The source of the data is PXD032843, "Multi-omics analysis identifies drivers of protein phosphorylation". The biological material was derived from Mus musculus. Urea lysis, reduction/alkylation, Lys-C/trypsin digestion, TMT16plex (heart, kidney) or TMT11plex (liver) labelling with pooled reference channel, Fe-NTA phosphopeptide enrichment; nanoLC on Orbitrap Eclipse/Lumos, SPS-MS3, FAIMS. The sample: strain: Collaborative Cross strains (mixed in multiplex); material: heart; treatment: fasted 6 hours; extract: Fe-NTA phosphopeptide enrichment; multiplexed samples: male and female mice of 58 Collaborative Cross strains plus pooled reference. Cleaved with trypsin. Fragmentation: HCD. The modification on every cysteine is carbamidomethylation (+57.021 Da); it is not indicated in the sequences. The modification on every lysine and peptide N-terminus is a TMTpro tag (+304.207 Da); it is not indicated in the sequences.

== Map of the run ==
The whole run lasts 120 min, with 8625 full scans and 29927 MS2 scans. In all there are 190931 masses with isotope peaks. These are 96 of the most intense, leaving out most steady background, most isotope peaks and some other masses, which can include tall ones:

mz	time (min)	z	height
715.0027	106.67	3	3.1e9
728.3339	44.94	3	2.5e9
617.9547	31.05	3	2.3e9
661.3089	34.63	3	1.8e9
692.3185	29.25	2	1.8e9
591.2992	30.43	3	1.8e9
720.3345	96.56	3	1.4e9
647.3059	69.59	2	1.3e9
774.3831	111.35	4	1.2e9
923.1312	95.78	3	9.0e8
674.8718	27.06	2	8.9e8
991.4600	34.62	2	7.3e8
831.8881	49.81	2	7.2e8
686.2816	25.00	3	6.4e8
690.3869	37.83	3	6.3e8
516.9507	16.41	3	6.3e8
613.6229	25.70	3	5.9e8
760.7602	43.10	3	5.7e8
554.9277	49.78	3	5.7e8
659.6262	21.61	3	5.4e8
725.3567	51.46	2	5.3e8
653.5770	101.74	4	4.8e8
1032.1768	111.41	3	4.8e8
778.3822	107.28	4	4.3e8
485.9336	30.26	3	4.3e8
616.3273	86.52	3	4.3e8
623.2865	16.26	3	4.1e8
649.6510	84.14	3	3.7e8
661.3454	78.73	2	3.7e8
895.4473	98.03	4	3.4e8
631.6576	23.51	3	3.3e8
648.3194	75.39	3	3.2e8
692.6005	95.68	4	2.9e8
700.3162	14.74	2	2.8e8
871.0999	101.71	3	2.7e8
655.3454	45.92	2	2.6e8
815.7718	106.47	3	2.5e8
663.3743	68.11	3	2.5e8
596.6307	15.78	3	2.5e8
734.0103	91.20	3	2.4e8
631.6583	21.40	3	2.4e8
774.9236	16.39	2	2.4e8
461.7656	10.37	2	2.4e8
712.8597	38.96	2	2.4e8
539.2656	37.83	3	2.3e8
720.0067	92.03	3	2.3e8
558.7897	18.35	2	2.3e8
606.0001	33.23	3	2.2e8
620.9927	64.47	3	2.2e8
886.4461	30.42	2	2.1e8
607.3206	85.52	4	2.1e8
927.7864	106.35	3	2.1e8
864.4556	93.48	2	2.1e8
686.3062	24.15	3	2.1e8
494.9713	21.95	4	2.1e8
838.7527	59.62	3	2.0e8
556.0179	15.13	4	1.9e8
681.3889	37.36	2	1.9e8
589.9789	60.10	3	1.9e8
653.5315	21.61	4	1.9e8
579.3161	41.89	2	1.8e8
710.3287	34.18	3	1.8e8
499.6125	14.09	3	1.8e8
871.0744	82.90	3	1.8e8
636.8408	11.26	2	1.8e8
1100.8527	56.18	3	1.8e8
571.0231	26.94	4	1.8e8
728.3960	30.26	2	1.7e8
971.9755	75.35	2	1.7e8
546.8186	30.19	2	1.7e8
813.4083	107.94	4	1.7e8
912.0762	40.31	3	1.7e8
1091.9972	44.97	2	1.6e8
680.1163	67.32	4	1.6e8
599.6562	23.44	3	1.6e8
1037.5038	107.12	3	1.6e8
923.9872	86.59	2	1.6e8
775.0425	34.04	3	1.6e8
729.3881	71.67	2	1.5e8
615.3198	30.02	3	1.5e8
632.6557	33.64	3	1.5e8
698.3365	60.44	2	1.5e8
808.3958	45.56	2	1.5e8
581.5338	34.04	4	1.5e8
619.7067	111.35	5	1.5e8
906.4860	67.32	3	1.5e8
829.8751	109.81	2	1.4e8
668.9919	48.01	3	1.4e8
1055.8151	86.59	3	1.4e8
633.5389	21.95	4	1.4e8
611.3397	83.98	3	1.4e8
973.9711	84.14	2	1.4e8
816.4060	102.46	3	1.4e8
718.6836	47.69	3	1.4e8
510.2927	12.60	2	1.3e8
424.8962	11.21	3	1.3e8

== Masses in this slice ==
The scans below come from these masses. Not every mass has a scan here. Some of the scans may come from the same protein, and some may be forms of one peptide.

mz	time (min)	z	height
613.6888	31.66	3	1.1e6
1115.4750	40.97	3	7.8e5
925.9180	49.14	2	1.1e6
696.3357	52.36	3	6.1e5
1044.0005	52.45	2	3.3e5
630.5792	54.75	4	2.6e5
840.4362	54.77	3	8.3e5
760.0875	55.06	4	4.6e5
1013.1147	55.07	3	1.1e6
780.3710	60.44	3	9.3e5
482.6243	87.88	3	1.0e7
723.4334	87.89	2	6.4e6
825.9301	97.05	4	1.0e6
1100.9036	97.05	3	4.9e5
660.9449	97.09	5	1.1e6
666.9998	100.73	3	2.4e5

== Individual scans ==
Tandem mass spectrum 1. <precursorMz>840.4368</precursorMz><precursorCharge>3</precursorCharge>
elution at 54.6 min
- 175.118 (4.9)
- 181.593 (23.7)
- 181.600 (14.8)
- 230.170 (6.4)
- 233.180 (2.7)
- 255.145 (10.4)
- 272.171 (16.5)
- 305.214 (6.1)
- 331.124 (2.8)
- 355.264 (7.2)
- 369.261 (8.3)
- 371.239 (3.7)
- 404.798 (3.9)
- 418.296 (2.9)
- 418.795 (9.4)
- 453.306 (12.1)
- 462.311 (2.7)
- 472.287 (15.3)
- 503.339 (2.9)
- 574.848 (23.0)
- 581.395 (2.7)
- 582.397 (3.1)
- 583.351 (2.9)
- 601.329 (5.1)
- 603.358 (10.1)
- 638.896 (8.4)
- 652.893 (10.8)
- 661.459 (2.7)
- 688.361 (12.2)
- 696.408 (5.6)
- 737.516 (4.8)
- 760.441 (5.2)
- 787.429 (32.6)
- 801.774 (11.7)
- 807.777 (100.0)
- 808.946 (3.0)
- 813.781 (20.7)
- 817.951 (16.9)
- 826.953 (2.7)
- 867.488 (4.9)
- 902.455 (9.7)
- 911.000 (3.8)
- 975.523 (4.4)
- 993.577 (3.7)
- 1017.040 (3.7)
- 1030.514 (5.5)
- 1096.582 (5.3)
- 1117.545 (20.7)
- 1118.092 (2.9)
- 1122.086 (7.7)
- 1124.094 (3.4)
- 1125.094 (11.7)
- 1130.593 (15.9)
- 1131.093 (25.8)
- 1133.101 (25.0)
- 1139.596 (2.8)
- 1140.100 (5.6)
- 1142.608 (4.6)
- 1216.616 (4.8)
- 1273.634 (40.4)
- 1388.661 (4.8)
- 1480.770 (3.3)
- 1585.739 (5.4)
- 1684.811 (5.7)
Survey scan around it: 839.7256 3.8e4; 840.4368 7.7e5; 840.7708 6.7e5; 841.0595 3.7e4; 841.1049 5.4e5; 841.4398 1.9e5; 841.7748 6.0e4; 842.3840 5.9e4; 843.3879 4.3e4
Marked peaks:
* 175.118 = y1 +R
* 272.171 = y2 +P
* 371.239 = y3 +V
* 472.287 = y4 +T
* 601.329 = y5 +E
* 688.361 = y6 +S
* 787.429 = y7 +V
* 902.455 = y8 +D
* 1030.514 = y9 +Q
* 1117.545 = y10 +S
* 1216.616 = y11 +V
* 1273.634 = y12 +G
* 1388.661 = y13 +D
* 737.516 = b1 +K
* 369.261 = b1^2
* 418.795 = b2^2 +V
* 255.145 = y2-NH3
* 1585.739 = y15-H3PO4
* 1684.811 = y16-H3PO4
* 453.306 = b3-H3PO4^2
* 574.848 = b5-H3PO4^2
* 603.358 = b6-H3PO4^2
* 652.893 = b7-H3PO4^2
* 696.408 = b8-H3PO4^2
* 760.441 = b9-H3PO4^2
* 817.951 = b10-H3PO4^2
* 867.488 = b11-H3PO4^2
* 911.000 = b12-H3PO4^2
* 975.523 = b13-H3PO4^2
* 807.777 = prec-H3PO4^3
* 331.124 = internal SQD
* 305.214 = whole tag
Leading candidate: KVS(ph)QDGVSQDVSETVPR [very strong, 99%]

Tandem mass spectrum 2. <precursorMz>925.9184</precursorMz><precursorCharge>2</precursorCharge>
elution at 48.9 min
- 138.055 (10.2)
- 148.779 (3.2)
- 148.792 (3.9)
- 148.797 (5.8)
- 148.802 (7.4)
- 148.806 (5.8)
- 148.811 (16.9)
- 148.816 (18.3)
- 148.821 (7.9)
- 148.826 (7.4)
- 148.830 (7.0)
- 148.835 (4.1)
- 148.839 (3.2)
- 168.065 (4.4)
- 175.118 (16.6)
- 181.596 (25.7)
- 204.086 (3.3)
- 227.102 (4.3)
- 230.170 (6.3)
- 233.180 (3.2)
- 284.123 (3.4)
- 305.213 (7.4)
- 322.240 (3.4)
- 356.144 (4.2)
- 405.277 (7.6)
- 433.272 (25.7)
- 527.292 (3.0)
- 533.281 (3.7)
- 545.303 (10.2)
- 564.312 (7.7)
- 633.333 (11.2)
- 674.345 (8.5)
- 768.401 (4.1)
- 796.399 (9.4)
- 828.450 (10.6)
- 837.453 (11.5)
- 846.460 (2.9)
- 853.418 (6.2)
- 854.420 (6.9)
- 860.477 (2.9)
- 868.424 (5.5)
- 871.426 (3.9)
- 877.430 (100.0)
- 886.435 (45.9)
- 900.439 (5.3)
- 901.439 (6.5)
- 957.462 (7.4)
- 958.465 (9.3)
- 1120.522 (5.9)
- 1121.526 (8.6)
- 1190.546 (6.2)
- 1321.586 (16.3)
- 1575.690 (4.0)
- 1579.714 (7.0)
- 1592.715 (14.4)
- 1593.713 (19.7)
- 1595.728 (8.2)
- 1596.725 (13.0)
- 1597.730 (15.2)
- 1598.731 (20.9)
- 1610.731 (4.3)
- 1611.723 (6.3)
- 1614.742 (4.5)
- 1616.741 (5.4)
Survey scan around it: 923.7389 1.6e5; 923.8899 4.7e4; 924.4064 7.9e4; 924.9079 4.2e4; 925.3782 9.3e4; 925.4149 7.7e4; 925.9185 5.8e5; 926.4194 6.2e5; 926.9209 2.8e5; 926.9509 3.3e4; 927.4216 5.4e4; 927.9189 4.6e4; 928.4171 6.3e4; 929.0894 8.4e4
Marked peaks:
* 175.118 = y1 +R
* 545.303 = y4 +QLE
* 674.345 = y5 +E
* 900.439 = y7 +PE
* 957.462 = y8 +G
* 1120.522 = y9 +Y
* 433.272 = b1 +Q
* 564.312 = b2 +M
* 527.292 = y4-H2O
* 633.333 = b3-H3PO4
* 796.399 = b4-H3PO4
* 853.418 = b5-H3PO4
* 405.277 = a1
* 305.213 = whole tag
Leading candidate: QMS(ph)YGPEEQLER [very strong, 99%]

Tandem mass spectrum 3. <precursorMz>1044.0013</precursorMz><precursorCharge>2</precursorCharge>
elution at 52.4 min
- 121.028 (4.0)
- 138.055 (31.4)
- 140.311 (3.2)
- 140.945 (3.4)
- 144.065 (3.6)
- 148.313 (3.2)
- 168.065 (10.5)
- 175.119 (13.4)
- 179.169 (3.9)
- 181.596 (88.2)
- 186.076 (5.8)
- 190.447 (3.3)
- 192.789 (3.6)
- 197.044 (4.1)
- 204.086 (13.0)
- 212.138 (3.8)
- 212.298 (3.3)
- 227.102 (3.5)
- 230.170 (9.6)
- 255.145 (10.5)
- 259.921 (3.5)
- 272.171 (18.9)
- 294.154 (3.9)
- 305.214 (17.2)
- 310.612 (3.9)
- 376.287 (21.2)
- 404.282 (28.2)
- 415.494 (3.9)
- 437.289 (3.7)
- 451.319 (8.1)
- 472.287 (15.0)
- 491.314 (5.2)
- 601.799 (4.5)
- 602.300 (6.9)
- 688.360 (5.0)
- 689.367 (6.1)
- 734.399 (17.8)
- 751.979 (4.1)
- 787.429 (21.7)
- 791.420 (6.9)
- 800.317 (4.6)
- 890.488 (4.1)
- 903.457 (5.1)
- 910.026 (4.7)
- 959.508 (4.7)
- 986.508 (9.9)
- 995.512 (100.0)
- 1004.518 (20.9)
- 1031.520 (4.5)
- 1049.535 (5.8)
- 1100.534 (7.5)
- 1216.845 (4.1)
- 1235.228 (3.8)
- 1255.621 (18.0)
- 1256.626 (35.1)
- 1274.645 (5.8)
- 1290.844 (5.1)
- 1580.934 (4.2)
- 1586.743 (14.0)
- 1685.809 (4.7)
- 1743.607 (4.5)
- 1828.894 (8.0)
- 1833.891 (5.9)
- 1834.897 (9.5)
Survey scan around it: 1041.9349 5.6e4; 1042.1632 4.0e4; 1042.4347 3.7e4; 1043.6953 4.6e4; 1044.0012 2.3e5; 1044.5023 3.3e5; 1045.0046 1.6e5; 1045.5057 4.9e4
Relative to scan 1, the neutral mass is about 432.30 Da lighter. Recurring here: scan 1's y1, y2, y4, y6 and y7.
Marked peaks:
* 175.119 = y1 +R
* 272.171 = y2 +P
* 472.287 = y4 +TV
* 688.360 = y6 +SE
* 787.429 = y7 +V
* 404.282 = b1 +V
* 491.314 = b2 +S
* 734.399 = b4 +QD
* 791.420 = b5 +G
* 890.488 = b6 +V
* 255.145 = y2-NH3
* 1255.621 = y12-H3PO4
* 959.508 = b7-H3PO4
* 376.287 = a1
* 305.214 = whole tag
Leading candidate: VSQDGVS(ph)QDVSETVPR [very strong, 99%]

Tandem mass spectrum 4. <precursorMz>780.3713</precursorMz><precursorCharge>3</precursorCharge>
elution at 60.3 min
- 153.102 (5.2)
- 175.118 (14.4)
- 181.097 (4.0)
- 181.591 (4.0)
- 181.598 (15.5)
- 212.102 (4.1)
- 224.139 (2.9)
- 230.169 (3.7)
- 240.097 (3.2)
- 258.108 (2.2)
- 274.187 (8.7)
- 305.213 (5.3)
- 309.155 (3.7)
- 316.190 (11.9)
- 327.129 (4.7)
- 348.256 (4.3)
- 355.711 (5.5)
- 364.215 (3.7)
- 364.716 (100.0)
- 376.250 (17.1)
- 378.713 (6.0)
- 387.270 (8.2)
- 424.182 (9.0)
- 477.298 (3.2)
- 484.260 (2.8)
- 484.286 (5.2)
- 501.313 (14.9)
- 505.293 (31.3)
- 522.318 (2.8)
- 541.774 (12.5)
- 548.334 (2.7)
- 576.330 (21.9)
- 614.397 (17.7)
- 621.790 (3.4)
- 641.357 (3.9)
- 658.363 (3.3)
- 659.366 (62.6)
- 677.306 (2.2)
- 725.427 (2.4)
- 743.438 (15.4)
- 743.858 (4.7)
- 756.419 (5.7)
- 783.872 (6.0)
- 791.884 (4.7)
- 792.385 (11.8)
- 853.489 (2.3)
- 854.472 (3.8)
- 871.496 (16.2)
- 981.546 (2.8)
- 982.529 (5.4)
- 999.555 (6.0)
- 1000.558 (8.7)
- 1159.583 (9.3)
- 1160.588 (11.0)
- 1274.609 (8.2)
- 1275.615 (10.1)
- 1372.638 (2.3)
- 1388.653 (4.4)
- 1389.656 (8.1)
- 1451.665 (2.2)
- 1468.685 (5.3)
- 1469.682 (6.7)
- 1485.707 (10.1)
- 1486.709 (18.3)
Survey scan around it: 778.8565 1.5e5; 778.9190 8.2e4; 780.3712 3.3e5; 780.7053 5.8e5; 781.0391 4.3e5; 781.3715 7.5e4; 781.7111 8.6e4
Marked peaks:
* 175.118 = y1 +R
* 274.187 = y2 +V
* 387.270 = y3 +L
* 501.313 = y4 +N
* 614.397 = y5 +L
* 743.438 = y6 +E
* 871.496 = y7 +Q
* 999.555 = y8 +Q
* 1159.583 = y9 +C
* 1274.609 = y10 +D
* 1388.653 = y11 +N
* 1485.707 = y12 +P
* 791.884 = y13^2 +P
* 376.250 = b1 +A
* 505.293 = b2 +E
* 576.330 = b3 +A
* 484.286 = y4-NH3
* 725.427 = y6-H2O
* 854.472 = y7-NH3
* 981.546 = y8-H2O
* 982.529 = y8-NH3
* 1468.685 = y12-NH3
* 659.366 = b4-H3PO4
* 756.419 = b5-H3PO4
* 348.256 = a1
* 477.298 = a2
* 548.334 = a3
* 212.102 = internal PN
* 240.097 = internal QE-H2O
* 258.108 = internal QE
* 309.155 = internal PPN
* 327.129 = internal PND
* 424.182 = internal PPND
* 305.213 = whole tag
* 1160.588 = y9 iso1
* 1275.615 = y10 iso1
* 1469.682 = y12-NH3 iso1
Leading candidate: AEAT(ph)PPNDCQQELNLVR [very strong, 99%]

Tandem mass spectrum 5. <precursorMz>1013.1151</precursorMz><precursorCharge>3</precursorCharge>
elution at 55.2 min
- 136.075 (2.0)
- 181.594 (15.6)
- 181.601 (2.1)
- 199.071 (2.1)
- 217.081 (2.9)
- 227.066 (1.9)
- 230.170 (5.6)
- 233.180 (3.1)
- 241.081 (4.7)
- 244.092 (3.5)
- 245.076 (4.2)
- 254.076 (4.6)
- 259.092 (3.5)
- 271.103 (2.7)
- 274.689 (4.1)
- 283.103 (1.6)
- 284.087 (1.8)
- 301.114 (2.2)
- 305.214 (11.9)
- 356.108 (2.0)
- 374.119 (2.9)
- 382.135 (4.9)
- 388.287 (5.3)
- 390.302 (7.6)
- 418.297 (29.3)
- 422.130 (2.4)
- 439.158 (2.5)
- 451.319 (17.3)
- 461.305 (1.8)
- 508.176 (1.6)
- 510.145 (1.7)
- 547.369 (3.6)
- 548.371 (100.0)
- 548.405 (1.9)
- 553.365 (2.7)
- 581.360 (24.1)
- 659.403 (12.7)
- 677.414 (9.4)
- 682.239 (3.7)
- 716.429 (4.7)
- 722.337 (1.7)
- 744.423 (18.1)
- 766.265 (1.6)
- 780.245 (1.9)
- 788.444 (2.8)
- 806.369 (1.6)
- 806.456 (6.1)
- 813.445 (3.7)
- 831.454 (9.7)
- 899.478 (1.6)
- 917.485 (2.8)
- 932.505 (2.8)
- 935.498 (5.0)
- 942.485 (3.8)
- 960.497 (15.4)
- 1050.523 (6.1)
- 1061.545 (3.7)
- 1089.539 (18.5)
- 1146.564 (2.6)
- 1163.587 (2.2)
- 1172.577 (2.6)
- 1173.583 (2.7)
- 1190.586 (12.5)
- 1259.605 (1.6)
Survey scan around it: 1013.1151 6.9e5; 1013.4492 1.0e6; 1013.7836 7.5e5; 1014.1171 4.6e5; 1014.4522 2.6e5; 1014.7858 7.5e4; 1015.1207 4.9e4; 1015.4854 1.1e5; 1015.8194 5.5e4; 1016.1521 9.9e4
Marked peaks:
* 451.319 = y1 +K
* 548.371 = y2 +P
* 274.689 = y2^2
* 677.414 = y3 +E
* 806.456 = y4 +E
* 935.498 = y5 +E
* 1050.523 = y6 +D
* 418.297 = b1 +I
* 581.360 = b2 +Y
* 744.423 = b3 +Y
* 831.454 = b4 +S
* 960.497 = b5 +E
* 1089.539 = b6 +E
* 1190.586 = b7 +T
* 659.403 = y3-H2O
* 788.444 = y4-H2O
* 917.485 = y5-H2O
* 813.445 = b4-H2O
* 942.485 = b5-H2O
* 1172.577 = b7-H2O
* 1259.605 = b8-H2O
* 390.302 = a1
* 553.365 = a2
* 716.429 = a3
* 932.505 = a5
* 1061.545 = a6
* 199.071 = internal SE-H2O
* 217.081 = internal SE
* 227.066 = internal ED-H2O
* 241.081 = internal EE-H2O
* 244.092 = internal DQ
* 245.076 = internal ED
* 259.092 = internal EE
* 301.114 = internal DQG
* 356.108 = internal EDE-H2O
* 374.119 = internal EDE
* 136.075 = imm(Y)
* 305.214 = whole tag
* 1173.583 = b7-H2O iso1
Leading candidate: IYYSEETSS(ph)DQGNEDEEEPK [weak, 50%]; alternatively IYYSEETS(ph)SDQGNEDEEEPK [weak, 45%]

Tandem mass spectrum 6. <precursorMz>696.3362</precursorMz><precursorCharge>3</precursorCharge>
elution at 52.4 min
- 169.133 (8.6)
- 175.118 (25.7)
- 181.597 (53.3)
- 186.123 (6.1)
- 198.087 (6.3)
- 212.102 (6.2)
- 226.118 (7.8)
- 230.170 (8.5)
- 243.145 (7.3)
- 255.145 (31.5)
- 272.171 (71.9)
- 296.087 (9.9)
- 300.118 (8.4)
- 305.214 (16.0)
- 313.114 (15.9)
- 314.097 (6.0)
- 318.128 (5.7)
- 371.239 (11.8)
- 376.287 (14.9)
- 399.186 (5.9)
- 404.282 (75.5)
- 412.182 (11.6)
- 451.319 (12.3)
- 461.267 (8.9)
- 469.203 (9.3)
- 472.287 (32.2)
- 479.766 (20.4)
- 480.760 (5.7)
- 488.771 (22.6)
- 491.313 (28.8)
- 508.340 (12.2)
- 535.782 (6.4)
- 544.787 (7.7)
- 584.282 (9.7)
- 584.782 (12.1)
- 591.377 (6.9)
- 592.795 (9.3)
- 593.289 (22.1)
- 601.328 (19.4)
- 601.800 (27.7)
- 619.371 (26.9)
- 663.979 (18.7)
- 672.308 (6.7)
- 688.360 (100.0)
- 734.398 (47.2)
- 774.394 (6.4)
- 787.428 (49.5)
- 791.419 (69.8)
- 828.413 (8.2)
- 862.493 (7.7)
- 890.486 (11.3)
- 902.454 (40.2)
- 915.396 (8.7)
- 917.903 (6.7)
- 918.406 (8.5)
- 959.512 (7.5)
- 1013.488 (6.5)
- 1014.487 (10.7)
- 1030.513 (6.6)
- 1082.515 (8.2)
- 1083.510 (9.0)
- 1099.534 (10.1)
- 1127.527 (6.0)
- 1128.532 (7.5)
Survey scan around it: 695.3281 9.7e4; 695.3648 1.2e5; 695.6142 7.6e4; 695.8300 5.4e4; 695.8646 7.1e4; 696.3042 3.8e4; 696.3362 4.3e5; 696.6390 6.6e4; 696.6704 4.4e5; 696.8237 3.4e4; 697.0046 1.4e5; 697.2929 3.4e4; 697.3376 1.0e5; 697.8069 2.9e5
The same neutral mass as scan 3, in a different charge state and at about the same time. The peaks in common include that scan's b4, b5, b6, y1, y2, y4, y6 and y7.
Marked peaks:
* 175.118 = y1 +R
* 272.171 = y2 +P
* 371.239 = y3 +V
* 186.123 = y3^2
* 472.287 = y4 +T
* 601.328 = y5 +E
* 688.360 = y6 +S
* 787.428 = y7 +V
* 902.454 = y8 +D
* 1030.513 = y9 +Q
* 404.282 = b1 +V
* 491.313 = b2 +S
* 619.371 = b3 +Q
* 734.398 = b4 +D
* 791.419 = b5 +G
* 890.486 = b6 +V
* 255.145 = y2-NH3
* 1013.488 = y9-NH3
* 1099.534 = y10-H3PO4
* 774.394 = b5-NH3
* 959.512 = b7-H3PO4
* 376.287 = a1
* 591.377 = a3
* 862.493 = a6
* 300.118 = internal SET-H2O
* 318.128 = internal SET
* 305.214 = whole tag
Leading candidate: VSQDGVS(ph)QDVSETVPR [very strong, 99%]

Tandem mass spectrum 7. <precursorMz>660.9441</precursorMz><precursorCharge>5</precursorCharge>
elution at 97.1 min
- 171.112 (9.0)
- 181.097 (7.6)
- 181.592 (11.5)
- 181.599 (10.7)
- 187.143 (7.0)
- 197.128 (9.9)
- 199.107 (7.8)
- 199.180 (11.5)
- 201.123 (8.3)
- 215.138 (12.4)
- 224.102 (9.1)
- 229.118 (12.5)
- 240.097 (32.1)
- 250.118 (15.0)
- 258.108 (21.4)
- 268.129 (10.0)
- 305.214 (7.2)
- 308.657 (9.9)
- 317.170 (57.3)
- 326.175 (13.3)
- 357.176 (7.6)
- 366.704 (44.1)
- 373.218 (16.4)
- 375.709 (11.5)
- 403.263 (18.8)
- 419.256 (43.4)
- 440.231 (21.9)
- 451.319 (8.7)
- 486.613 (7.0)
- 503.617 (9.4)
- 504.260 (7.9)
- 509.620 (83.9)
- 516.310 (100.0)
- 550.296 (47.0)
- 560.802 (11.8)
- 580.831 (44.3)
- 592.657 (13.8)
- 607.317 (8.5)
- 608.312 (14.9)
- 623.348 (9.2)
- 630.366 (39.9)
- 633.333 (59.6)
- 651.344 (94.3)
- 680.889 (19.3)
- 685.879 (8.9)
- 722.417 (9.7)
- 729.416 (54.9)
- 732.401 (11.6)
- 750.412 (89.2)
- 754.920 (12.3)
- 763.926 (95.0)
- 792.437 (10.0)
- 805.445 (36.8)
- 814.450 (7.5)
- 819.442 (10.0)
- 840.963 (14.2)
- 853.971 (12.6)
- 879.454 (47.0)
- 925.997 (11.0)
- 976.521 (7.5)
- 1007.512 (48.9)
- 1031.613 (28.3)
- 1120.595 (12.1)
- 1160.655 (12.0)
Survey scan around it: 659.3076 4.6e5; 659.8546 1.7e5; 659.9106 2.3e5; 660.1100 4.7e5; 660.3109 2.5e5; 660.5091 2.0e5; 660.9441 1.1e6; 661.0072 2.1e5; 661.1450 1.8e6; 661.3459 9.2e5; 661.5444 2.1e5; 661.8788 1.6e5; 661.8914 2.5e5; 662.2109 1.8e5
Marked peaks:
* 373.218 = y3 +PTR
* 403.263 = y4^2 +K
* 1031.613 = y6 +PE
* 516.310 = y6^2
* 1160.655 = y7 +E
* 580.831 = y7^2
* 630.366 = y8^2 +V
* 680.889 = y9^2 +T
* 729.416 = y10^2 +P
* 486.613 = y10^3
* 608.312 = y13^3 +PTS(ph)
* 419.256 = b1 +N
* 550.296 = b2 +M
* 651.344 = b3 +T
* 750.412 = b4 +V
* 879.454 = b5 +E
* 1007.512 = b6 +Q
* 1120.595 = b7 +L
* 763.926 = y11-H3PO4^2
* 814.450 = y12-H3PO4^2
* 633.333 = b3-H2O
* 732.401 = b4-H2O
* 623.348 = a3
* 722.417 = a4
* 171.112 = internal PT-CO
* 181.097 = internal PT-H2O
* 187.143 = internal LT-CO
* 197.128 = internal LT-H2O
* 199.107 = internal PT
* 201.123 = internal TV
* 215.138 = internal LT
* 229.118 = internal VE
* 240.097 = internal EQ-H2O
* 258.108 = internal EQ
* 357.176 = internal VEQ
* 305.214 = whole tag
Leading candidate: NMTVEQLLTGSPTS(ph)PTVEPEKPTR [strong, 95%]

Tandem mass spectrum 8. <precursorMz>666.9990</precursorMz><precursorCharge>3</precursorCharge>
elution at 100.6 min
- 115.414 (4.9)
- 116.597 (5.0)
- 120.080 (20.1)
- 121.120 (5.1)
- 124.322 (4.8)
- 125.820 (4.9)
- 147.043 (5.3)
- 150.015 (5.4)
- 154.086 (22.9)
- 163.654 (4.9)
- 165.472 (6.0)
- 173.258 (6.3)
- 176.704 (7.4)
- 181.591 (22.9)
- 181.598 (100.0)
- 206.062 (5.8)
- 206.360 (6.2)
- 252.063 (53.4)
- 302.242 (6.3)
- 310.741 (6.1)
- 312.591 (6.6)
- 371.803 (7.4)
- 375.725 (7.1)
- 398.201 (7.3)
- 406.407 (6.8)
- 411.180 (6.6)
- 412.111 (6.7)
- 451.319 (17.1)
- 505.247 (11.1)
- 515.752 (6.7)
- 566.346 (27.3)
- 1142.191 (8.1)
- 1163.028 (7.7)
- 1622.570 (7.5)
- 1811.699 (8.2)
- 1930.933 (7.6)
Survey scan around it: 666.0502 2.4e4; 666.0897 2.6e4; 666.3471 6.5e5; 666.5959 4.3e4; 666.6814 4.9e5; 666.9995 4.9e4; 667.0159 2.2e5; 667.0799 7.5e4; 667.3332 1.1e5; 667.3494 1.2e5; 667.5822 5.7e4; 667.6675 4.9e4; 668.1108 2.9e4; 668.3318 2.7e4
Marked peaks: no ion series assigned
Leading candidate: unidentified

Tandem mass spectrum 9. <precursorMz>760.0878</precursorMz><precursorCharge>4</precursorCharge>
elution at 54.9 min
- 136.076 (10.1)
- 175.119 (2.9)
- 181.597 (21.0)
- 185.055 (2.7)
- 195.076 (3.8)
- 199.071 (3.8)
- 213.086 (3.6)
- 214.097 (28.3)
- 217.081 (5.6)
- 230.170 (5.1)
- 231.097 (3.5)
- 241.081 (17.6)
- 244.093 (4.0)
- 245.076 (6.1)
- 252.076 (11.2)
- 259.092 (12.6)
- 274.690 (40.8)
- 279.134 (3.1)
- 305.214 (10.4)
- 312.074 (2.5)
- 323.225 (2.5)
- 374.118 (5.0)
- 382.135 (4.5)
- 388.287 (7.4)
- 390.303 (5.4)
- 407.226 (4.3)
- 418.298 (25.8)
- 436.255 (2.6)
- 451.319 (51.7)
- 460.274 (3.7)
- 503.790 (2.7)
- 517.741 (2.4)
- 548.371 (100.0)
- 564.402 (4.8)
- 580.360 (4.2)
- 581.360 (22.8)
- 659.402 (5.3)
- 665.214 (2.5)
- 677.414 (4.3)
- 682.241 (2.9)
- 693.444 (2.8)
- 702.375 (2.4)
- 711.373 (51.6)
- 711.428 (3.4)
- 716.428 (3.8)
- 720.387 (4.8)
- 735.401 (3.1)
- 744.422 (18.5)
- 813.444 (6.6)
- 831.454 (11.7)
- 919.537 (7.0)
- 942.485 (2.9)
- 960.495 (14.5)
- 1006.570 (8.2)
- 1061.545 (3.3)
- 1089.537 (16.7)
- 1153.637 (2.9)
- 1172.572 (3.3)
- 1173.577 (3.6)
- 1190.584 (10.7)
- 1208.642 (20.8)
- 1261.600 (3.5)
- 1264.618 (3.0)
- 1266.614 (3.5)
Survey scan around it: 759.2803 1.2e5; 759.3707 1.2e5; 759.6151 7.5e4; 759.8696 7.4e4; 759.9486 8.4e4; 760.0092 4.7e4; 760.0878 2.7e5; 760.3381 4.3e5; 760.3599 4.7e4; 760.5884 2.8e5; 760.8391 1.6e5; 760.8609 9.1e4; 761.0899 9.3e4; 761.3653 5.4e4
Marked peaks:
* 451.319 = y1 +K
* 548.371 = y2 +P
* 274.690 = y2^2
* 677.414 = y3 +E
* 418.298 = b1 +I
* 581.360 = b2 +Y
* 744.422 = b3 +Y
* 831.454 = b4 +S
* 960.495 = b5 +E
* 1089.537 = b6 +E
* 1190.584 = b7 +T
* 659.402 = y3-H2O
* 813.444 = b4-H2O
* 942.485 = b5-H2O
* 1172.572 = b7-H2O
* 390.303 = a1
* 716.428 = a3
* 1061.545 = a6
* 199.071 = internal SE-H2O
* 213.086 = internal ET-H2O
* 217.081 = internal SE
* 231.097 = internal ET
* 241.081 = internal EE-H2O
* 244.093 = internal DQ
* 245.076 = internal ED
* 259.092 = internal EE
* 374.118 = internal EDE
* 136.076 = imm(Y)
* 305.214 = whole tag
* 1173.577 = b7-H2O iso1
Leading candidate: IYYSEETSS(ph)DQGNEDEEEPK [weak, 60%]; alternatively IYYSEETS(ph)SDQGNEDEEEPK [weak, 40%]

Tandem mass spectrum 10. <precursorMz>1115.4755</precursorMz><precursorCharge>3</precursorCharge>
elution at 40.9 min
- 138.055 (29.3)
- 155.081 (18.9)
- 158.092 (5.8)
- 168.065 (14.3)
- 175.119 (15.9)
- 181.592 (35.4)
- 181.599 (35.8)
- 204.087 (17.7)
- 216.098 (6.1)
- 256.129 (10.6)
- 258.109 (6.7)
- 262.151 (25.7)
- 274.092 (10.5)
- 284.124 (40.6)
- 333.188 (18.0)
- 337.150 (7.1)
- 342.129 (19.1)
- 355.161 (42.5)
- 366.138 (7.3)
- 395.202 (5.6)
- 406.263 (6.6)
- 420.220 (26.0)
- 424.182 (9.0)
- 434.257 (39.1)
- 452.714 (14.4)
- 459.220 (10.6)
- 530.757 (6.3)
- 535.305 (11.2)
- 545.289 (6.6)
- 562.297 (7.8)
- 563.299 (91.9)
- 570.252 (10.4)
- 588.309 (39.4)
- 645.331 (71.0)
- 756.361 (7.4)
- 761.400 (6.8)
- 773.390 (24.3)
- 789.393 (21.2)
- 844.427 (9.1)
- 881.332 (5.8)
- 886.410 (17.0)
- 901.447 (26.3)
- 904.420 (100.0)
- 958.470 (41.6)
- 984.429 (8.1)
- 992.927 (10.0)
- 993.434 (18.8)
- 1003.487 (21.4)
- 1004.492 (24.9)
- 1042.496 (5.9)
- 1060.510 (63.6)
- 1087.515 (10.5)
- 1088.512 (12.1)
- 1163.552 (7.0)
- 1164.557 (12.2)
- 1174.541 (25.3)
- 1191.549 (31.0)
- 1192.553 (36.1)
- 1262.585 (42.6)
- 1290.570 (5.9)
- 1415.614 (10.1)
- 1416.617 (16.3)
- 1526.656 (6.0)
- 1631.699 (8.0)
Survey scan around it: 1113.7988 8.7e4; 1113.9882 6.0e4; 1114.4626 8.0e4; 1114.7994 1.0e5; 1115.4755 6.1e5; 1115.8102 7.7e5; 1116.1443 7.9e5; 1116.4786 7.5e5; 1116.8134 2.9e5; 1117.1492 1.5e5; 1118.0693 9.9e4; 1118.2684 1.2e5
Marked peaks:
* 175.119 = y1 +R
* 262.151 = y2 +S
* 333.188 = y3 +A
* 420.220 = y4 +S
* 588.309 = y6 +PA
* 645.331 = y7 +G
* 773.390 = y8 +Q
* 844.427 = y9 +A
* 901.447 = y10 +G
* 958.470 = y11 +G
* 1087.515 = y12 +E
* 1174.541 = y13 +S
* 434.257 = b1 +E
* 563.299 = b2 +E
* 789.393 = b4 +PE
* 904.420 = b5 +D
* 1003.487 = b6 +V
* 1060.510 = b7 +G
* 1191.549 = b8 +M
* 1262.585 = b9 +A
* 158.092 = y1-NH3
* 756.361 = y8-NH3
* 1415.614 = y16-H3PO4
* 992.927 = y22-H3PO4^2
* 545.289 = b2-H2O
* 886.410 = b5-H2O
* 1042.496 = b7-H2O
* 406.263 = a1
* 535.305 = a2
* 761.400 = a4
* 1163.552 = a8
* 155.081 = internal PG
* 216.098 = internal SQ
* 256.129 = internal PAS
* 258.109 = internal GEA
* 284.124 = internal PGE
* 342.129 = internal PED
* 355.161 = internal APGE
* 570.252 = internal PGEASQ
* 993.434 = y22-H3PO4^2 iso1
* 1004.492 = b6 iso1
* 1088.512 = y12 iso1
* 1192.553 = b8 iso1
* 1416.617 = y16-H3PO4 iso1
Leading candidate: EEPEDVGMAPGEASQGS(ph)DSEGGAQGPASASR [moderate, 70%]; alternatively EEPEDVGMAPGEAS(ph)QGSDSEGGAQGPASASR [very weak, 25%]

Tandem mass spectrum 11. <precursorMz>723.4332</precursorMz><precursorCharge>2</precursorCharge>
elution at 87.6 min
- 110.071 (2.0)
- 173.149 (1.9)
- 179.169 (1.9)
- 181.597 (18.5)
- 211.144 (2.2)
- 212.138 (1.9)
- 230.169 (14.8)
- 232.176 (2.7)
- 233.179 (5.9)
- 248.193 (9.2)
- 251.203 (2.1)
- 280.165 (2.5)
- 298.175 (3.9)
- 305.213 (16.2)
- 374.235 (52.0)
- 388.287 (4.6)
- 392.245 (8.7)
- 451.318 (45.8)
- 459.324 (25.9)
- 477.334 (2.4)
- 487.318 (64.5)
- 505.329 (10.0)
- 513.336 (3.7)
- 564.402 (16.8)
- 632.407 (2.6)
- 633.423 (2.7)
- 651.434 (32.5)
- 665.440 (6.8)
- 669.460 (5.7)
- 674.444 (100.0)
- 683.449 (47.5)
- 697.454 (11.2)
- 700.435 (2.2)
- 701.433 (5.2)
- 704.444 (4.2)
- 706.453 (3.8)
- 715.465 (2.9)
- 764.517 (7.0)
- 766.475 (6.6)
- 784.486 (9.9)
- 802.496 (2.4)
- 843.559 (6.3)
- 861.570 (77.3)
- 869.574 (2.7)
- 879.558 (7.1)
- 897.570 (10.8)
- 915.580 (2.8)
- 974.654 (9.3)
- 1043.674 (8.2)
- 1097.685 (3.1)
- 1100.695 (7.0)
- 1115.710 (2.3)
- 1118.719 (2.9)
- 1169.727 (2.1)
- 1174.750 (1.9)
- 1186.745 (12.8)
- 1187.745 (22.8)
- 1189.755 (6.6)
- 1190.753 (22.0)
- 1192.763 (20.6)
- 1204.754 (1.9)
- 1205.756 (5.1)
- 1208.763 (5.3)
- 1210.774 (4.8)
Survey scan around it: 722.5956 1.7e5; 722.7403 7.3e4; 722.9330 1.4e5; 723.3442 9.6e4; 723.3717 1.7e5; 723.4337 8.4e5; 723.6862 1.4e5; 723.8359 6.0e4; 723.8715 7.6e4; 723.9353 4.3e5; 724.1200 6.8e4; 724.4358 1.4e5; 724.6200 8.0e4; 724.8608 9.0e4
Marked peaks:
* 451.318 = y1 +K
* 564.402 = y2 +I
* 651.434 = y3 +S
* 764.517 = y4 +L
* 861.570 = y5 +P
* 974.654 = y6 +I
* 633.423 = y3-H2O
* 843.559 = y5-H2O
* 487.318 = b2-H3PO4
* 697.454 = b4-H3PO4
* 784.486 = b5-H3PO4
* 897.570 = b6-H3PO4
* 674.444 = prec-H3PO4^2
* 211.144 = internal IP
* 280.165 = internal PLS-H2O
* 298.175 = internal PLS
* 305.213 = whole tag
Leading candidate: S(ph)IPLSIK [very strong, 99%]

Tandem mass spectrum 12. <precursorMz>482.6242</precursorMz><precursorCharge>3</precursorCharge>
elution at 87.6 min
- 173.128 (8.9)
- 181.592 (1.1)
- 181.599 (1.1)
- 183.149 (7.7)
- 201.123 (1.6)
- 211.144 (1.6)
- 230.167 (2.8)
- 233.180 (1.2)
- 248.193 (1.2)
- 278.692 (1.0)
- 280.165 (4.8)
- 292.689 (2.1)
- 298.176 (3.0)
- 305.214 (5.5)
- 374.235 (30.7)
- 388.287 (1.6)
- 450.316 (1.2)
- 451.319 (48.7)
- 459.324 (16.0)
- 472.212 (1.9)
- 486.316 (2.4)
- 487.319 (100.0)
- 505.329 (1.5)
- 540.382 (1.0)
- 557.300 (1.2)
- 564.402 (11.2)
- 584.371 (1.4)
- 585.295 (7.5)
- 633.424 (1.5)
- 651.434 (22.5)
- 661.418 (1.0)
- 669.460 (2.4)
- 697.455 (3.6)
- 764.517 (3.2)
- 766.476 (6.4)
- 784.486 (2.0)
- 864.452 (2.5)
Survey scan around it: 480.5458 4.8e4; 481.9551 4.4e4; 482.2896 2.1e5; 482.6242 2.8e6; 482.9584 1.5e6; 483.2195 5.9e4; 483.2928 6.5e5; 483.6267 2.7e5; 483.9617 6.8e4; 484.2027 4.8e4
Same neutral mass as scan 11, at another charge and at about the same time. The peaks in common include scan 11's y1, y2, y3 and y4.
Marked peaks:
* 451.319 = y1 +K
* 564.402 = y2 +I
* 651.434 = y3 +S
* 764.517 = y4 +L
* 472.212 = b1 +S(ph)
* 585.295 = b2 +I
* 633.424 = y3-H2O
* 487.319 = b2-H3PO4
* 584.371 = b3-H3PO4
* 697.455 = b4-H3PO4
* 784.486 = b5-H3PO4
* 864.452 = b5-H2O
* 557.300 = a2
* 173.128 = internal LS-CO
* 183.149 = internal IP-CO
* 201.123 = internal LS
* 211.144 = internal IP
* 280.165 = internal PLS-H2O
* 298.176 = internal PLS
* 305.214 = whole tag
Leading candidate: S(ph)IPLSIK [very strong, 99%]

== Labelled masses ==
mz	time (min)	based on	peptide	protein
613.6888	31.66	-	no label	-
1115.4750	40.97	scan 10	EEPEDVGMAPGEASQGS(ph)DSEGGAQGPASASR (site uncertain)	Ube2o
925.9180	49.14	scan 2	QMS(ph)YGPEEQLER	Pnpla7
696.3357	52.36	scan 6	VSQDGVS(ph)QDVSETVPR	Mtm1
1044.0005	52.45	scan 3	VSQDGVS(ph)QDVSETVPR	Mtm1
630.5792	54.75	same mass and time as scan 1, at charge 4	KVS(ph)QDGVSQDVSETVPR	Mtm1
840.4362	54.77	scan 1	KVS(ph)QDGVSQDVSETVPR	Mtm1
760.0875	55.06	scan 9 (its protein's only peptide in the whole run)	IYYSEETSS(ph)DQGNEDEEEPK (site uncertain)	Plcg1 (rests on one peptide)
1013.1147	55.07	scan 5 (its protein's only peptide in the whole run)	IYYSEETSS(ph)DQGNEDEEEPK (site uncertain)	Plcg1 (rests on one peptide)
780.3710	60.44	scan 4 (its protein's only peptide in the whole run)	AEAT(ph)PPNDCQQELNLVR	Tepsin (rests on one peptide)
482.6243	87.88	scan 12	S(ph)IPLSIK	Ube2o
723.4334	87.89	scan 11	S(ph)IPLSIK	Ube2o
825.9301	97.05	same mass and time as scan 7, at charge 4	NMTVEQLLTGSPTS(ph)PTVEPEKPTR	Ube2o
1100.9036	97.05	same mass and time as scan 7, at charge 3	NMTVEQLLTGSPTS(ph)PTVEPEKPTR	Ube2o
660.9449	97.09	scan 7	NMTVEQLLTGSPTS(ph)PTVEPEKPTR	Ube2o
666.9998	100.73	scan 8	no label	-

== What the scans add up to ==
- Scans 1, 3 and 6: 2 peptides of Myotubularin (Mtm1, Q9Z2C5). These scans cover residues 21-37 of its 603 residues.
- Scans 7, 10, 11 and 12: 3 peptides of (E3-independent) E2 ubiquitin-conjugating enzyme UBE2O (Ube2o, Q6ZPJ3). These scans cover residues 510-516, 823-846 and 1180-1210 of its 1288 residues.